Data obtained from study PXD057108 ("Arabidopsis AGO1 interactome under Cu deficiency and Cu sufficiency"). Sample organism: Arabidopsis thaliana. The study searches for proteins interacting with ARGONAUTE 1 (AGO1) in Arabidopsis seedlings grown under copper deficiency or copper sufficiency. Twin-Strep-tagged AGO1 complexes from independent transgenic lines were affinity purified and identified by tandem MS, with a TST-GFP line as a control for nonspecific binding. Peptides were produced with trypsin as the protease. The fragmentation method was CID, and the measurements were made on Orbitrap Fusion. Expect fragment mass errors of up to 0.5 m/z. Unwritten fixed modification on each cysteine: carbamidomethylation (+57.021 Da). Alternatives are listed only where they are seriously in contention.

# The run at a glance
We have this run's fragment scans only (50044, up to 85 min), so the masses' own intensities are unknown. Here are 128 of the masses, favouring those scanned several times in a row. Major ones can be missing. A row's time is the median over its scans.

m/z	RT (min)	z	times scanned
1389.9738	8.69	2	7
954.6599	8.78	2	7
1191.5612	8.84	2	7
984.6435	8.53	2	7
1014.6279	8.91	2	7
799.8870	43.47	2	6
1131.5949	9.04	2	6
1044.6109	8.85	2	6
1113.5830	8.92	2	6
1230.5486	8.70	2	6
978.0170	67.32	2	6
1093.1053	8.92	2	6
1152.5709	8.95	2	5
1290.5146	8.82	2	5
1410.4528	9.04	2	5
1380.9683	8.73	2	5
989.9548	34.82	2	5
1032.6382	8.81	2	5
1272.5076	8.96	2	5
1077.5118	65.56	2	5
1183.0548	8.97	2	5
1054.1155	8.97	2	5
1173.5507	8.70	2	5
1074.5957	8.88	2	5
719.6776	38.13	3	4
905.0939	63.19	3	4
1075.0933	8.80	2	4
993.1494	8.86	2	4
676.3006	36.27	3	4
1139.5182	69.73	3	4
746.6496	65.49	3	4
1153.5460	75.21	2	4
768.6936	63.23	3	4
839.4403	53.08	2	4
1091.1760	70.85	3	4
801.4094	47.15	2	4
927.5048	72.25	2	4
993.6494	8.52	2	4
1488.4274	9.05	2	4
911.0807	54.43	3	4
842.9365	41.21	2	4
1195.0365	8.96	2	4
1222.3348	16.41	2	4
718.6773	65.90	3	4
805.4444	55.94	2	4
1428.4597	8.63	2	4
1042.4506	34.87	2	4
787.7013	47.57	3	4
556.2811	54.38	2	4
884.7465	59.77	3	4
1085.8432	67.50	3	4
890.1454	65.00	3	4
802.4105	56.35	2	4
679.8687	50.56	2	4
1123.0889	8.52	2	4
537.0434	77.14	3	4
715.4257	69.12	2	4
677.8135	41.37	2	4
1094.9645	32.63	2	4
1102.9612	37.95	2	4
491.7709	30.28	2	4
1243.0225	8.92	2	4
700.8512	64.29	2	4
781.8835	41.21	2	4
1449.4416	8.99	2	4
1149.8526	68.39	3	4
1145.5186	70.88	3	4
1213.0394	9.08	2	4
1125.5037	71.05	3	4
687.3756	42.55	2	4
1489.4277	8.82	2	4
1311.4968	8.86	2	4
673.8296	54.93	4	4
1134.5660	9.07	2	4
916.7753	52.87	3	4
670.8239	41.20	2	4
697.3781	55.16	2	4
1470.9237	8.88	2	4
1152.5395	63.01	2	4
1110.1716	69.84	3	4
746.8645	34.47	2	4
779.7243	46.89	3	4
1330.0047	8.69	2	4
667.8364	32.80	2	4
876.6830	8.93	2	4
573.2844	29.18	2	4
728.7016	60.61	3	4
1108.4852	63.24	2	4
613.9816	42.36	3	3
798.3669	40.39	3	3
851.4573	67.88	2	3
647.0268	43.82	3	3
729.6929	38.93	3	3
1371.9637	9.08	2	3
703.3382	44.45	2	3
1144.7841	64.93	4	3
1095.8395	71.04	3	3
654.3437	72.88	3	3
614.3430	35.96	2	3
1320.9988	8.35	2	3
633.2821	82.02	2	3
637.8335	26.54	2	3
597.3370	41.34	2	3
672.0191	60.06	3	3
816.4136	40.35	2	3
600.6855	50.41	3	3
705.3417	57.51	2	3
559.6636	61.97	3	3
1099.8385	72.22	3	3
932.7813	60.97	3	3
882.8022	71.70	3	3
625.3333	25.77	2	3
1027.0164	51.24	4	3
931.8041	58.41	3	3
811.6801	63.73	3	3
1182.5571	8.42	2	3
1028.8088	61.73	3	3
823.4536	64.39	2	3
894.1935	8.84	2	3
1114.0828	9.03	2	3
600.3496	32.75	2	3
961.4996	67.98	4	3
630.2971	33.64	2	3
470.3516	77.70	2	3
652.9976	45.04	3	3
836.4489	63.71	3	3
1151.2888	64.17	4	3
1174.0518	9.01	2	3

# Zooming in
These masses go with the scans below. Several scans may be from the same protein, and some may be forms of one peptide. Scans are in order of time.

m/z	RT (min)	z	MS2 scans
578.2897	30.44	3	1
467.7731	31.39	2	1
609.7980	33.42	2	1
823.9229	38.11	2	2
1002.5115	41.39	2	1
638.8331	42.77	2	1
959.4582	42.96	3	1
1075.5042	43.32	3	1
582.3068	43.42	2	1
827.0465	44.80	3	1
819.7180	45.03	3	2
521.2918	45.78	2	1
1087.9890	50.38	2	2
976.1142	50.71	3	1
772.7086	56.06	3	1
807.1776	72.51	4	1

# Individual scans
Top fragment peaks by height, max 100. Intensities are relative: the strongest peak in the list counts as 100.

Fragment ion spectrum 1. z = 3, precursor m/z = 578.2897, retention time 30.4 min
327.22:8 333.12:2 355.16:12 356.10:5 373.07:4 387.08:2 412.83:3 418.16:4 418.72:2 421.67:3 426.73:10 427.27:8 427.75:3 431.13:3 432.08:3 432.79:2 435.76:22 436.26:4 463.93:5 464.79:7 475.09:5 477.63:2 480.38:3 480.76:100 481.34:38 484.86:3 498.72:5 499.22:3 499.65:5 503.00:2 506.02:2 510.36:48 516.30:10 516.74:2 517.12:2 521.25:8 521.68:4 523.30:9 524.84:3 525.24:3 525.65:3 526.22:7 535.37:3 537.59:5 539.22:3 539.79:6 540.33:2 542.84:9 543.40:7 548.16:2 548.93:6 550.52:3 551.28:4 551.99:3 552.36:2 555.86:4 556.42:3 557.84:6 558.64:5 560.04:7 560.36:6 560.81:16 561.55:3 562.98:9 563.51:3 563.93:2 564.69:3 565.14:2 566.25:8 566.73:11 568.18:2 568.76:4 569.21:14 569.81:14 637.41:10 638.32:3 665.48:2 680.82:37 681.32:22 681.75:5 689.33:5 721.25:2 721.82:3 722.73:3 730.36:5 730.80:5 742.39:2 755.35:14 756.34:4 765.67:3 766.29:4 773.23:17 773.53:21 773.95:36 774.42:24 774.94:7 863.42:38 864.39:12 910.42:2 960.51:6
Peptide: ADSVSKNAPPEFQNTK, probability 0.99
Source protein: Oxygen-evolving enhancer protein 1-1, chloroplastic (PSBO1, P23321)
Interpreted peaks: 355.16 is b4-H2O; 426.73 is b9-H2O^2+; 435.76 is b9^2+; 480.76 is y8^2+; 516.30 is y9^2+ or y14^3+; 637.41 is y5 or y11^2+; 680.82 is y12^2+; 755.35 is b8-H2O; 756.34 is b8-H2O 13C; 773.53 is b8; 773.95 is y14^2+; 863.42 is y7; 864.39 is y7 13C; 960.51 is y8

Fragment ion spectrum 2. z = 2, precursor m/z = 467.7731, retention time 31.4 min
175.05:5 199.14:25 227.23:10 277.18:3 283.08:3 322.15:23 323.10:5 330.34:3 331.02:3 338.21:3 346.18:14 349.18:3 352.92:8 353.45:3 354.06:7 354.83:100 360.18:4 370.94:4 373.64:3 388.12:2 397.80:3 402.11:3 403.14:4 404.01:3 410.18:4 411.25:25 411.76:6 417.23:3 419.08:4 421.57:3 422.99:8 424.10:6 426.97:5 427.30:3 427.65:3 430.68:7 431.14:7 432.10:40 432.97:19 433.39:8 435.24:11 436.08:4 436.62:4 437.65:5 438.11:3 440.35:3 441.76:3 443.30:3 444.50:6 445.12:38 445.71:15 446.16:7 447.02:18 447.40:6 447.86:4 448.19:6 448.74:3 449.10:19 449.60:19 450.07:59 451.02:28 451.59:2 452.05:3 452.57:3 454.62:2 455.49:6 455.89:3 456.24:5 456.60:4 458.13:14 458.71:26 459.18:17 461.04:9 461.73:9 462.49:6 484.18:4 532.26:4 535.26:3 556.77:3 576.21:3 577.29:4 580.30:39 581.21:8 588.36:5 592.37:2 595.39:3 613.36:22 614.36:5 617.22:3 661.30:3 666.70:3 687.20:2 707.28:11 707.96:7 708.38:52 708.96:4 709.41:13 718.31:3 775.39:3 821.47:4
Peptide: LLKEEFR, probability 0.99
Source protein: La-related protein 1A (LARP1A, Q940X9)
Interpreted peaks: 175.05 is y1; 199.14 is a2; 227.23 is b2; 322.15 is y2; 338.21 is b3-NH3; 354.83 is y5^2+; 411.25 is y6^2+; 458.71 is prec-H2O^2+; 580.30 is y4; 581.21 is y4 13C; 595.39 is b5-H2O; 613.36 is b5; 614.36 is b5 13C; 708.38 is y5; 821.47 is y6

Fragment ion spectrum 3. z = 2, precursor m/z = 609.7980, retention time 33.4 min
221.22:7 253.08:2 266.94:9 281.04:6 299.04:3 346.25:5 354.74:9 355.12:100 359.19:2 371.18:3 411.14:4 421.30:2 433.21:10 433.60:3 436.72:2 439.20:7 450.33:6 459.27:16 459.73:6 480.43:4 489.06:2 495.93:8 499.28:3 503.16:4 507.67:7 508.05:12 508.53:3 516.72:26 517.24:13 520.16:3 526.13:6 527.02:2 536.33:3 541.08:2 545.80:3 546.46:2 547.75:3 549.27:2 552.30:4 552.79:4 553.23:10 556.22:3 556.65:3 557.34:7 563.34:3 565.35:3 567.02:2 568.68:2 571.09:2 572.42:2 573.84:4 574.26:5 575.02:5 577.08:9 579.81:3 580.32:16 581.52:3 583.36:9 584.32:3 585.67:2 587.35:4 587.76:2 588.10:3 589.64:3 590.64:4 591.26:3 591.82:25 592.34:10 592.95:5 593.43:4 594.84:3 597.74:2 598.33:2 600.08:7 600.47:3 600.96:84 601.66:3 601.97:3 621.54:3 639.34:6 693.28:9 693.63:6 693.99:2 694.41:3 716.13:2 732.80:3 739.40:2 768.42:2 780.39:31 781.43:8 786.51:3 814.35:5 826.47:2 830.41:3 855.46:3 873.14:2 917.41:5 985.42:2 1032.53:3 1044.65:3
Peptide: SVDHSLFSGGGR, probability 0.99
Source protein: Zinc finger CCCH domain-containing protein 30 (At2g41900, P93755)
Interpreted peaks: 346.25 is y4; 433.21 is y5; 439.20 is b4; 459.27 is y9^2+; 516.72 is y10^2+; 526.13 is b5; 527.02 is b5 13C; 580.32 is y6; 581.52 is y6 13C; 600.96 is prec-H2O^2+; 639.34 is b6; 693.28 is y7; 768.42 is b7-H2O; 780.39 is y8; 781.43 is y8 13C; 855.46 is b8-H2O; 917.41 is y9; 1032.53 is y10

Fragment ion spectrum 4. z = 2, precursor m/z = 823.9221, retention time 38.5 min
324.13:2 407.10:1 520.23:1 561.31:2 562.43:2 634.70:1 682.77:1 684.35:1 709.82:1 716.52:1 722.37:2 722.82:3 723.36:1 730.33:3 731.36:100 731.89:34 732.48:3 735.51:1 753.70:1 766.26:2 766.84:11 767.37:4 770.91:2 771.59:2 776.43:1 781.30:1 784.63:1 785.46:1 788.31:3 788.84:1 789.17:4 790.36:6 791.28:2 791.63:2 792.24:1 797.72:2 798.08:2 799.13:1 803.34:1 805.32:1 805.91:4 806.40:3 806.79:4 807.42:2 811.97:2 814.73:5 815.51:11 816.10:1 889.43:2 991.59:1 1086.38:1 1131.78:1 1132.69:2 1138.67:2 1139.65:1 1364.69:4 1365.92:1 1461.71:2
Peptide: NAPPEFQNTKLMTR, probability 0.99
Source protein: Oxygen-evolving enhancer protein 1-1, chloroplastic (PSBO1, P23321)
Interpreted peaks: 731.36 is y12^2+; 766.26 is b7-H2O; 766.84 is y13^2+; 767.37 is b7-NH3; 1138.67 is y9; 1139.65 is y9 13C; 1364.69 is y11

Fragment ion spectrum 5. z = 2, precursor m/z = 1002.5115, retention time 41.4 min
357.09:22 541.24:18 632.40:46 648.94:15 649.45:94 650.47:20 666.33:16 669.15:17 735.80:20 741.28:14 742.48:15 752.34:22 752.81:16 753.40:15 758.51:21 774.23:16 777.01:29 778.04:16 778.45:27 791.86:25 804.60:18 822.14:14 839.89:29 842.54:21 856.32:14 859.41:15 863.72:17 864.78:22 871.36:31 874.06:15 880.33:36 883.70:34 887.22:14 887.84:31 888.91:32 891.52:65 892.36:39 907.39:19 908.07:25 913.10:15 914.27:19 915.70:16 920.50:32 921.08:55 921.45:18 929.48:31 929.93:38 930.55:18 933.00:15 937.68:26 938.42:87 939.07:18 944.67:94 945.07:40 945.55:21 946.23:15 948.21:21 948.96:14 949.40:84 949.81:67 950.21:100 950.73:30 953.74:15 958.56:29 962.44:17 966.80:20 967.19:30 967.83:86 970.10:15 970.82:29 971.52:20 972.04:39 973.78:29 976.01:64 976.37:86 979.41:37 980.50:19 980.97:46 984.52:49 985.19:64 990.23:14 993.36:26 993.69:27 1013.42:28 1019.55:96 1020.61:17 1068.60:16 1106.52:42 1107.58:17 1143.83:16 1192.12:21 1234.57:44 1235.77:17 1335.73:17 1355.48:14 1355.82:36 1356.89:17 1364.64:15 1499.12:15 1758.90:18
Peptide: RLTYDEIQSKTYMEVK, probability 0.99
Source protein: Oxygen-evolving enhancer protein 1-1, chloroplastic (PSBO1, P23321) (or a close relative)
Interpreted peaks: 632.40 is b5-NH3; 649.45 is b5; 650.47 is b5 13C; 752.34 is y6-H2O; 778.45 is b6; 891.52 is b7; 892.36 is b7 13C; 929.48 is b15^2+; 993.69 is prec-H2O^2+; 1019.55 is b8; 1020.61 is b8 13C; 1106.52 is b9; 1107.58 is b9 13C; 1234.57 is b10; 1335.73 is b11; 1355.82 is y11; 1356.89 is y11 13C; 1758.90 is b14

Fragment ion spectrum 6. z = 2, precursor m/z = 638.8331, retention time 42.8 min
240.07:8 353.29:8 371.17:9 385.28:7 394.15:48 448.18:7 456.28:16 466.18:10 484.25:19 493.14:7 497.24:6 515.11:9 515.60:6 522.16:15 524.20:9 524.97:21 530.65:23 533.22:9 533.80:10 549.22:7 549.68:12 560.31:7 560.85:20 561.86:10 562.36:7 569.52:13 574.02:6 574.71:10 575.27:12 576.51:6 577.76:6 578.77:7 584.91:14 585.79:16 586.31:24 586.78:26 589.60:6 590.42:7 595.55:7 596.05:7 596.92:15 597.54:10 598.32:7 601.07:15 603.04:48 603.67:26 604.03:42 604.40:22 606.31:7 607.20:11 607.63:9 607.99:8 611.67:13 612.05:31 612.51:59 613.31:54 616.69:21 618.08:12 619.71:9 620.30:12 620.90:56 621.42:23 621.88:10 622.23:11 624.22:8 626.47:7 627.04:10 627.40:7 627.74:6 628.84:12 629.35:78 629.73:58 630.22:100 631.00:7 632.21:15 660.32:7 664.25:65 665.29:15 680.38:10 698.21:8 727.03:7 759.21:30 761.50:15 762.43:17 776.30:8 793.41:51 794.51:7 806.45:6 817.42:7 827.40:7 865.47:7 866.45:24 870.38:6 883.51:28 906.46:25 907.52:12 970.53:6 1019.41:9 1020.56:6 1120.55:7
Peptide: GVTLLEGNVSCK, probability 0.99
Source protein: NERD domain-containing protein (C24_LOCUS5391, A0A5S9WS47)
Interpreted peaks: 240.07 is b3-H2O; 353.29 is b4-H2O; 371.17 is b4; 394.15 is y3; 456.28 is a5; 484.25 is b5; 493.14 is y4; 560.85 is y10^2+; 607.20 is y5; 630.22 is prec-H2O^2+; 664.25 is y6; 665.29 is y6 13C; 776.30 is y7-NH3; 793.41 is y7; 794.51 is y7 13C; 865.47 is b9-H2O; 866.45 is b9-NH3; 883.51 is b9; 906.46 is y8; 907.52 is y8 13C; 970.53 is b10; 1019.41 is y9; 1020.56 is y9 13C; 1120.55 is y10

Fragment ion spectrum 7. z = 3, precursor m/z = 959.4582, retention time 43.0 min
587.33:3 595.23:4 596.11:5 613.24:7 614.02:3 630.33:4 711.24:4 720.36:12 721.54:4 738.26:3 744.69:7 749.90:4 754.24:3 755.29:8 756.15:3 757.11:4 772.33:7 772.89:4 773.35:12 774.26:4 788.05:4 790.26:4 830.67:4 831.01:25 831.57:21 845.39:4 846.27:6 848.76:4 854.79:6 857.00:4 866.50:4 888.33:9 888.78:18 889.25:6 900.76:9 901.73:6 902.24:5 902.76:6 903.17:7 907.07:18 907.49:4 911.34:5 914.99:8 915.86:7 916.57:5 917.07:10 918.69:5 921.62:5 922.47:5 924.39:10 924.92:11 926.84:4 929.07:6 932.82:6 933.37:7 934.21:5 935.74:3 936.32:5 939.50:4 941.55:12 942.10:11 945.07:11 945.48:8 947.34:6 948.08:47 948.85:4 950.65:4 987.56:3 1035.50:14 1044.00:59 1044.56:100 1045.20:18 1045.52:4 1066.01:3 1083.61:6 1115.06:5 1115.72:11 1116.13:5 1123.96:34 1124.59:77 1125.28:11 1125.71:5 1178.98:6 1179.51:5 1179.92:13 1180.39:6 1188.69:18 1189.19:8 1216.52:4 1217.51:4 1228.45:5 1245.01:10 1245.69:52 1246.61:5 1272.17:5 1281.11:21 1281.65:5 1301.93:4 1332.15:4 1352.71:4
Peptide: GTGTANQCPTIDGGSETFSFKPGKYAGK, probability 0.90
Source protein: Oxygen-evolving enhancer protein 1-1, chloroplastic (PSBO1, P23321)
Interpreted peaks: 630.33 is b7; 720.36 is y7; 721.54 is y7 13C; 790.26 is b8; 831.01 is y16^2+; 888.78 is y17^2+ or b18-H2O^2+; 907.07 is y26^3+; 941.55 is b19^2+; 945.07 is y18^2+; 1044.00 is y20^2+; 1123.96 is y21^2+; 1216.52 is b12; 1245.01 is y23^2+; 1281.11 is y24^2+

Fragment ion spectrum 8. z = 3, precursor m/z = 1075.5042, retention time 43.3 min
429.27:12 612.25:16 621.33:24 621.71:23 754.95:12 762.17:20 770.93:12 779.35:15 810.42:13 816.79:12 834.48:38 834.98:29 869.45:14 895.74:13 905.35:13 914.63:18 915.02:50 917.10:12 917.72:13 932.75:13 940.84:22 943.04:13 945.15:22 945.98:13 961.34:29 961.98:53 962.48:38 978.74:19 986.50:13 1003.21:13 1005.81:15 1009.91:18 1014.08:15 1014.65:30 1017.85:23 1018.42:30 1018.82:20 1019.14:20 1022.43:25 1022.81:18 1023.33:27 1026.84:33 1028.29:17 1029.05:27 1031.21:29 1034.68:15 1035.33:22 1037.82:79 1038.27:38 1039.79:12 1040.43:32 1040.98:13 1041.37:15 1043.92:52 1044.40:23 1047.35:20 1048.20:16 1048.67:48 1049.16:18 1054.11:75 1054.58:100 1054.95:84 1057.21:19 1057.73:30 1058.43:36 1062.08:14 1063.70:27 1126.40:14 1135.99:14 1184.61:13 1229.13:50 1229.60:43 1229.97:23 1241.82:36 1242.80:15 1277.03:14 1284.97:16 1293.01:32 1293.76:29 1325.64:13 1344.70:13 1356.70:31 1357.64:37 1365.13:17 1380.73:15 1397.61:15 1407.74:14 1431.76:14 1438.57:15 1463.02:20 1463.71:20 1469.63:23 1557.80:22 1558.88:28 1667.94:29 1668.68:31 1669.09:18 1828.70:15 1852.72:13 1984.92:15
Peptide: TYM[Oxidation]EVKGTGTANQCPTIDGGSETFSFKPGK, probability 0.99
Source protein: Oxygen-evolving enhancer protein 1-1, chloroplastic (PSBO1, P23321)
Interpreted peaks: 429.27 is y4; 621.33 is y12^2+; 779.35 is b14^2+; 810.42 is y7; 834.48 is y16^2+; 869.45 is b16-H2O^2+; 895.74 is y26^3+; 914.63 is y17^2+; 978.74 is y18^2+; 1040.43 is y9; 1184.61 is y11; 1229.13 is y24^2+; 1241.82 is y12; 1242.80 is y12 13C; 1293.01 is y25^2+; 1356.70 is y13; 1380.73 is b13-NH3; 1397.61 is b13; 1463.02 is b27^2+; 1469.63 is y14; 1557.80 is b14; 1667.94 is y16

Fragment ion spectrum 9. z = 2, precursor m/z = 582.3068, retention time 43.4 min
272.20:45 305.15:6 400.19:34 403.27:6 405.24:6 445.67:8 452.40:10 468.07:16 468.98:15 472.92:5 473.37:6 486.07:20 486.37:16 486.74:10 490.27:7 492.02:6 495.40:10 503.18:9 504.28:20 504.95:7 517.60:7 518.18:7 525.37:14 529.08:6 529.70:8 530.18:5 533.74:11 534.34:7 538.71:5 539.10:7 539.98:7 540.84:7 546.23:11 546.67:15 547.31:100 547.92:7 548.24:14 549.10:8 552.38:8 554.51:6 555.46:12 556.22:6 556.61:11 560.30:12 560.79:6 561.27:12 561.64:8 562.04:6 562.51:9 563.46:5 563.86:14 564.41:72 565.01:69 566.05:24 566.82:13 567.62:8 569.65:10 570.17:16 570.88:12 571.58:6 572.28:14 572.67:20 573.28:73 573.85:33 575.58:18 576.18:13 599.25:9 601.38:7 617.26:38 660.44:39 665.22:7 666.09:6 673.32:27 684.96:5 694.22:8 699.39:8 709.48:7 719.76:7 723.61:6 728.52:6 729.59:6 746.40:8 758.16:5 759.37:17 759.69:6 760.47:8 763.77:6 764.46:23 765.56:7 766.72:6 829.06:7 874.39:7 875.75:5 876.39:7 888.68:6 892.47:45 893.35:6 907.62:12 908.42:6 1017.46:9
Peptide: SSTEVLFQPR, probability 0.99
Source protein: NERD domain-containing protein (C24_LOCUS5391, A0A5S9WS47)
Interpreted peaks: 272.20 is y2; 400.19 is y3; 405.24 is b4; 495.40 is y8^2+; 504.28 is b5; 547.31 is y4; 573.28 is prec-H2O^2+; 599.25 is b6-H2O; 617.26 is b6; 660.44 is y5; 746.40 is b7-H2O; 759.37 is y6; 764.46 is b7; 765.56 is b7 13C; 874.39 is b8-H2O; 892.47 is b8; 893.35 is b8 13C

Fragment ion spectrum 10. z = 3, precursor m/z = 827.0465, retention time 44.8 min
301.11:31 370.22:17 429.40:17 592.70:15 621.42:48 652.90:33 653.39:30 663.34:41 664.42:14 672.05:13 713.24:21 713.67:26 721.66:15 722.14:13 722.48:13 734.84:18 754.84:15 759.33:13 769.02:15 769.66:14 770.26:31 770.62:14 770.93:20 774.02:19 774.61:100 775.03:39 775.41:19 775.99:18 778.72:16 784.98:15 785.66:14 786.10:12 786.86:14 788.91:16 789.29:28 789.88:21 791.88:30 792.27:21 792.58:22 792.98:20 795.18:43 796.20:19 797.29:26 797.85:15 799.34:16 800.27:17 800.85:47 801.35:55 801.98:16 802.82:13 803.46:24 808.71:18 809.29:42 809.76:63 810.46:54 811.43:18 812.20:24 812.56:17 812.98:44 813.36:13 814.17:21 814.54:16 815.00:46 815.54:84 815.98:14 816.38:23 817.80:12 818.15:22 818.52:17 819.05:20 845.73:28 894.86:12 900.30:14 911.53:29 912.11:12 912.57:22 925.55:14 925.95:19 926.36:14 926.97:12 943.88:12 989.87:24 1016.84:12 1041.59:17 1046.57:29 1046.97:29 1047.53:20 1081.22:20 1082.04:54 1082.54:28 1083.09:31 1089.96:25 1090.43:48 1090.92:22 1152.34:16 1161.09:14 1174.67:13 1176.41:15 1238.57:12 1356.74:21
Relative to scan 7, this peptide measures about 397.24 Da lighter. Shifted by that mass, divided by the ion's charge: scan 7's y20^2+ to 845.73 (y16^2+ here), y21^2+ to 925.55 (y17^2+ here), y23^2+ to 1046.57 (y19^2+ here), y24^2+ to 1082.04 (y20^2+ here), y26^3+ to 774.61 (y22^3+ here).
Peptide: GTGTANQCPTIDGGSETFSFKPGK and a sodium ion in place of a proton (+21.982 Da), position not fixed by the fragments, probability 0.90
Source protein: Oxygen-evolving enhancer protein 1-1, chloroplastic (PSBO1, P23321)
Interpreted peaks: 301.11 is y3; 370.22 is b5-H2O; 429.40 is y4; 621.42 is y12^2+; 663.34 is y6; 664.42 is y6 13C; 774.61 is y22^3+; 784.98 is b16^2+; 810.46 is y7; 811.43 is y7 13C; 845.73 is y16^2+; 911.53 is y8; 925.55 is y17^2+; 1046.57 is y19^2+; 1082.04 is y20^2+; 1090.43 is b21^2+; 1161.09 is y22^2+; 1238.57 is b12

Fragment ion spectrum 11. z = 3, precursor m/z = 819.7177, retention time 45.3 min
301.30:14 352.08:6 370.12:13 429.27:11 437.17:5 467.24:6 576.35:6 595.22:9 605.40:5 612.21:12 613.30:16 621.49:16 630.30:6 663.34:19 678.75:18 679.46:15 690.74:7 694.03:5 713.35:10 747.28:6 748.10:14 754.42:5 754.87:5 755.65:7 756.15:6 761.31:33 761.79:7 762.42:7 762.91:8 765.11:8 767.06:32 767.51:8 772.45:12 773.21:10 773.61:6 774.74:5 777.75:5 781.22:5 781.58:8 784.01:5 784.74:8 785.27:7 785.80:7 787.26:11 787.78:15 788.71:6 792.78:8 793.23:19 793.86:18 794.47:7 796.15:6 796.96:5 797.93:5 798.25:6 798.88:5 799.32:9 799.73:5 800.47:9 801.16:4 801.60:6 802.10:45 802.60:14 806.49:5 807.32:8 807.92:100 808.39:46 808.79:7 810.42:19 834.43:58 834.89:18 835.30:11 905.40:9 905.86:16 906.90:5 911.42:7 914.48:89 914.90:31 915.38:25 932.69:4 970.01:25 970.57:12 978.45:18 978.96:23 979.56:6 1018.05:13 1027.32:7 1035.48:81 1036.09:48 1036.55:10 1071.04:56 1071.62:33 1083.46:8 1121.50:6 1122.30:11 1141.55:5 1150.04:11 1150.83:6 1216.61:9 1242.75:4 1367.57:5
Relative to scan 10, the neutral mass is about 21.99 Da lighter. Shared peaks include that scan's y3, y4, y6, y7, y8 and y12^2+. Moved by the same mass, divided by the ion's charge: scan 10's b12 to 1216.61, y16^2+ to 834.43, y17^2+ to 914.48, y19^2+ to 1035.48, y20^2+ to 1071.04.
Peptide: GTGTANQCPTIDGGSETFSFKPGK, probability 0.99
Source protein: Oxygen-evolving enhancer protein 1-1, chloroplastic (PSBO1, P23321)
Interpreted peaks: 301.30 is y3; 370.12 is b5-H2O; 429.27 is y4; 576.35 is y5; 612.21 is b7-H2O or y12-H2O^2+; 613.30 is b7-NH3; 621.49 is y12^2+; 630.30 is b7; 663.34 is y6; 678.75 is y13^2+; 748.10 is y21^3+; 767.06 is y22^3+; 810.42 is y7; 834.43 is y16^2+; 911.42 is y8; 914.48 is y17^2+; 978.96 is y18^2+; 1035.48 is y19^2+; 1071.04 is y20^2+; 1083.46 is b11-H2O; 1121.50 is y21^2+; 1150.04 is y22^2+; 1216.61 is b12

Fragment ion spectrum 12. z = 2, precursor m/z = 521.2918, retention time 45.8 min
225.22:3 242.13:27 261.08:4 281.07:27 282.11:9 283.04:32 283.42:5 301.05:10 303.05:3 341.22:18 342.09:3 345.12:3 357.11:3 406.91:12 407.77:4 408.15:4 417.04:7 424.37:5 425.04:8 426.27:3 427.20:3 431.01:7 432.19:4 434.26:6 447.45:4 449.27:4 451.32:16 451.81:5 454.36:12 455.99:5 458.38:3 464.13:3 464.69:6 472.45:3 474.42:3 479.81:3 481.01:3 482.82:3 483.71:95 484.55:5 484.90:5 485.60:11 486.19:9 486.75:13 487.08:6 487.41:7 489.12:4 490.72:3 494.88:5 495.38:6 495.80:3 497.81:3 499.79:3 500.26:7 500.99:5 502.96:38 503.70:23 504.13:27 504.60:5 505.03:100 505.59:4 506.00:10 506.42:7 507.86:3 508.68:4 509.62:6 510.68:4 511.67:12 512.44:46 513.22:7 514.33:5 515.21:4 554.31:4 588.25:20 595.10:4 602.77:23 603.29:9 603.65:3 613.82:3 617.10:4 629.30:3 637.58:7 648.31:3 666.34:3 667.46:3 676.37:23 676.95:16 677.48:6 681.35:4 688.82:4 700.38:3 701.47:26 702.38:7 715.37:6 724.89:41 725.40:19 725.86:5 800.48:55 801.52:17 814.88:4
Peptide: LQVLYSYR, probability 0.98
Source protein: NERD domain-containing protein (C24_LOCUS5391, A0A5S9WS47)
Interpreted peaks: 225.22 is b2-NH3; 242.13 is b2; 341.22 is b3; 454.36 is b4; 512.44 is prec-H2O^2+; 588.25 is y4; 701.47 is y5; 702.38 is y5 13C; 800.48 is y6; 801.52 is y6 13C

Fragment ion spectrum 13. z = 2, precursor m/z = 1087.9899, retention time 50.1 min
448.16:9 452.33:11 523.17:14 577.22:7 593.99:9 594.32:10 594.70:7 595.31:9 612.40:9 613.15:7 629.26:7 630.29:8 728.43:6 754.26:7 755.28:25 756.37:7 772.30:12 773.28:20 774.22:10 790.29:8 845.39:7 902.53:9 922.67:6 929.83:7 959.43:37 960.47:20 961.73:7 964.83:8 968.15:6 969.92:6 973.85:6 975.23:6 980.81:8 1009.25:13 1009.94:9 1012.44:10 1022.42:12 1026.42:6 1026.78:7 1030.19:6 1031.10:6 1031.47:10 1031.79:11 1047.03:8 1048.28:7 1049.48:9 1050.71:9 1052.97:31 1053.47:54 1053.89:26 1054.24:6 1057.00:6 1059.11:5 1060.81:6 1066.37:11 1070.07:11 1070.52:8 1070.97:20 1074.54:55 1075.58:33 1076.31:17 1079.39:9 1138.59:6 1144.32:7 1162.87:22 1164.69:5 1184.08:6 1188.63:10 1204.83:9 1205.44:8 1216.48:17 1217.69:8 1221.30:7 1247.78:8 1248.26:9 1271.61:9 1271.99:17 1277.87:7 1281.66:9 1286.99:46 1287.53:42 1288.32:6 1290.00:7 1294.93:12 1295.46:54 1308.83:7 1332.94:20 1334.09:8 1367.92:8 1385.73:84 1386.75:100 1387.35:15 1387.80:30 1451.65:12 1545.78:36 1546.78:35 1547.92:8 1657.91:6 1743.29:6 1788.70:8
Relative to scan 11, the neutral mass is about 282.17 Da lighter. Shared peaks include that scan's b7 and b12. Moved by the same mass, divided by the ion's charge: that scan's y8 to 629.26 (y5 here), y22^2+ to 1009.25 (y19^2+ here).
Peptide: GTGTANQCPTIDGGSETFSFK, probability 0.99
Source protein: Oxygen-evolving enhancer protein 1-1, chloroplastic (PSBO1, P23321) (or a close relative)
Interpreted peaks: 594.32 is y11^2+; 612.40 is b7-H2O or y5-NH3; 629.26 is y5; 630.29 is b7; 772.30 is b8-H2O; 773.28 is b8-NH3; 774.22 is b8-NH3 13C; 790.29 is b8; 845.39 is y7; 902.53 is y8; 959.43 is y9; 960.47 is y9 13C; 1009.25 is y19^2+; 1050.71 is y20-H2O^2+; 1074.54 is y10; 1075.58 is y10 13C; 1188.63 is a12; 1216.48 is b12; 1271.61 is y12-NH3; 1385.73 is y13; 1545.78 is y14

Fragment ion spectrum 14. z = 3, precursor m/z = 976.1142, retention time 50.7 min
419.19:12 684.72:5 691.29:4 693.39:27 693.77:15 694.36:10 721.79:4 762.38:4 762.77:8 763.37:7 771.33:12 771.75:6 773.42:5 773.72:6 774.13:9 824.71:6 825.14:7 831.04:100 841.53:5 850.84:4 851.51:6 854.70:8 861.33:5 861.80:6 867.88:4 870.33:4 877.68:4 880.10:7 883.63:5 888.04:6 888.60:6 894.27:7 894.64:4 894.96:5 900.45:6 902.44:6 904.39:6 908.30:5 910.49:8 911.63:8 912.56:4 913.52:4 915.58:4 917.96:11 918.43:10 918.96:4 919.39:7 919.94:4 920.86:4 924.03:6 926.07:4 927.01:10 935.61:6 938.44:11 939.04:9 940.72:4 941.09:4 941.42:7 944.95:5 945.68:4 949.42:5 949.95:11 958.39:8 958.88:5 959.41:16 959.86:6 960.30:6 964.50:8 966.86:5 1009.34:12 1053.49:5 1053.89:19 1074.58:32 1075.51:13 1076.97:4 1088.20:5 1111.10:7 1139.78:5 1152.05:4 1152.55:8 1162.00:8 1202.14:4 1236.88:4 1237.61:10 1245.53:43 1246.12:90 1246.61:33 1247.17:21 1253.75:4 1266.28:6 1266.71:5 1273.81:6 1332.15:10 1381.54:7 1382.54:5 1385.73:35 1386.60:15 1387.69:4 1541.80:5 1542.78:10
Relative to scan 13, the neutral mass is about 751.36 Da heavier. Recurring here: that scan's y8, y9, y10, y13 and y19^2+. Shifted by that mass: scan 13's b8 to 1541.80 (b14 here).
Peptide: TYMEVKGTGTANQCPTIDGGSETFSFK, probability 0.99
Source protein: Oxygen-evolving enhancer protein 1-1, chloroplastic (PSBO1, P23321) (or a close relative)
Interpreted peaks: 693.39 is y13^2+; 771.33 is b14^2+; 773.42 is y14^2+; 894.64 is y16^2+; 902.44 is y8; 910.49 is b8; 917.96 is b17-H2O^2+; 927.01 is b17^2+; 959.41 is y9; 1009.34 is y19^2+; 1074.58 is y10; 1075.51 is y10 13C; 1088.20 is y21^2+; 1152.05 is y22^2+; 1253.75 is b12; 1266.28 is y24^2+; 1273.81 is b24^2+; 1385.73 is y13; 1386.60 is y13 13C; 1541.80 is b14

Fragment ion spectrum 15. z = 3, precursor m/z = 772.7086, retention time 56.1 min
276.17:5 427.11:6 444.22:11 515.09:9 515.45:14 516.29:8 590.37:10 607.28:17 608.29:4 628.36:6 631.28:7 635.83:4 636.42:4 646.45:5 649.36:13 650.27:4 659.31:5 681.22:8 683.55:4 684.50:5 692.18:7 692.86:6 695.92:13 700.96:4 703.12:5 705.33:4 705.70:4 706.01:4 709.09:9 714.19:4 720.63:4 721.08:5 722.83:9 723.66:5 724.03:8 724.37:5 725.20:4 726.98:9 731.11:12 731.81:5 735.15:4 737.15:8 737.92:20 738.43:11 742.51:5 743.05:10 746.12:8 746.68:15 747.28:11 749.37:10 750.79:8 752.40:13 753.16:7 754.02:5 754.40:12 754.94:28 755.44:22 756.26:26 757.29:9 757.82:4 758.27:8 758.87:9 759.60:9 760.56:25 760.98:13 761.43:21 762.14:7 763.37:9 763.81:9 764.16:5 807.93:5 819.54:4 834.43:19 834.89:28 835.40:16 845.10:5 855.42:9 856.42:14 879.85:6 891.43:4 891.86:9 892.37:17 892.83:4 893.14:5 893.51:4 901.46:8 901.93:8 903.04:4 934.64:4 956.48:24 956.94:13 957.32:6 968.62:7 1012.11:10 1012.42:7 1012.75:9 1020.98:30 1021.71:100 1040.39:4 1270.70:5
Peptide: unassigned

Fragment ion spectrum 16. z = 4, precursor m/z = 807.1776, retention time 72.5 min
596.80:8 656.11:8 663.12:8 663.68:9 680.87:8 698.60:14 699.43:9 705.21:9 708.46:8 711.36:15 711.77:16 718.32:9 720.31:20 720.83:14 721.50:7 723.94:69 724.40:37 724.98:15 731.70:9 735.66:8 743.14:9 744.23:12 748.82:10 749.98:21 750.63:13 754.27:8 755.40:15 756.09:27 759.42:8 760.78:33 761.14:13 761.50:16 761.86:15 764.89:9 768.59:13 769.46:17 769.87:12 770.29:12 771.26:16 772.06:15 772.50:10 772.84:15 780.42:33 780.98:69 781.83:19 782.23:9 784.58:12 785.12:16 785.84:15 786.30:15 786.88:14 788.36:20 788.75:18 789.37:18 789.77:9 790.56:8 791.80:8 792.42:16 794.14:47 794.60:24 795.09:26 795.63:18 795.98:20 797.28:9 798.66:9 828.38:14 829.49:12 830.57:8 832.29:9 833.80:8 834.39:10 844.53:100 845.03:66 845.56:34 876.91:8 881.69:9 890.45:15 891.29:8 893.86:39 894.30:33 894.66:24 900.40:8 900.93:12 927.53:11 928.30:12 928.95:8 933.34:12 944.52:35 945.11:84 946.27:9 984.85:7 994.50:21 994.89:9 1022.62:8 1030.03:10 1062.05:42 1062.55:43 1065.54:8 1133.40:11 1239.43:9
Peptide: FKEEDGIDYAAVTVQLPGGERVPFLFTVK, probability 0.90
Source protein: Oxygen-evolving enhancer protein 1-1, chloroplastic (PSBO1, P23321) (or a close relative)
Interpreted peaks: 723.94 is y13^2+; 754.27 is y6; 769.87 is b14^2+; 780.42 is y14^2+; 833.80 is b15^2+; 844.53 is y15^2+; 890.45 is b16^2+; 893.86 is y16^2+; 944.52 is y17^2+; 1065.54 is y20^2+; 1239.43 is b11

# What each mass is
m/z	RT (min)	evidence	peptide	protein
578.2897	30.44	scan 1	ADSVSKNAPPEFQNTK	PSBO1
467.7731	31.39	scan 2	LLKEEFR	LARP1A
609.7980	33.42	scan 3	SVDHSLFSGGGR	At2g41900
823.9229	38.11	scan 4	NAPPEFQNTKLMTR	PSBO1
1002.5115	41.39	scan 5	RLTYDEIQSKTYMEVK	PSBO1 (or a close relative)
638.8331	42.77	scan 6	GVTLLEGNVSCK	NERD domain-containing protein (A0A5S9WS47)
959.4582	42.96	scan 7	GTGTANQCPTIDGGSETFSFKPGKYAGK	PSBO1
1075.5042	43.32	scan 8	TYM[Oxidation]EVKGTGTANQCPTIDGGSETFSFKPGK	PSBO1
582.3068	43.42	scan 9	SSTEVLFQPR	NERD domain-containing protein (A0A5S9WS47)
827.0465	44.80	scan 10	GTGTANQCPTIDGGSETFSFKPGK and a sodium ion in place of a proton (+21.982 Da), position not fixed by the fragments	PSBO1
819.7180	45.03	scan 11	GTGTANQCPTIDGGSETFSFKPGK	PSBO1
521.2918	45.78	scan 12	LQVLYSYR	NERD domain-containing protein (A0A5S9WS47)
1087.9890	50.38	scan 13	GTGTANQCPTIDGGSETFSFK	PSBO1 (or a close relative)
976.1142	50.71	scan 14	TYMEVKGTGTANQCPTIDGGSETFSFK	PSBO1 (or a close relative)
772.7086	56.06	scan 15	unknown	-
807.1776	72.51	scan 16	FKEEDGIDYAAVTVQLPGGERVPFLFTVK	PSBO1 (or a close relative)

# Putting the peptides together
- Scans 1, 4, 5, 7, 8, 10, 11, 13, 14 and 16: 9 peptides of Oxygen-evolving enhancer protein 1-1, chloroplastic (PSBO1, P23321). These scans cover residues 91-134, 147-166 and 188-216 of its 332 residues. 4 of the peptides could also come from a close relative.
- Scans 6, 9 and 12: 3 peptides of NERD domain-containing protein (C24_LOCUS5391, A0A5S9WS47). These scans cover residues 132-143, 264-271 and 290-299 of its 319 residues.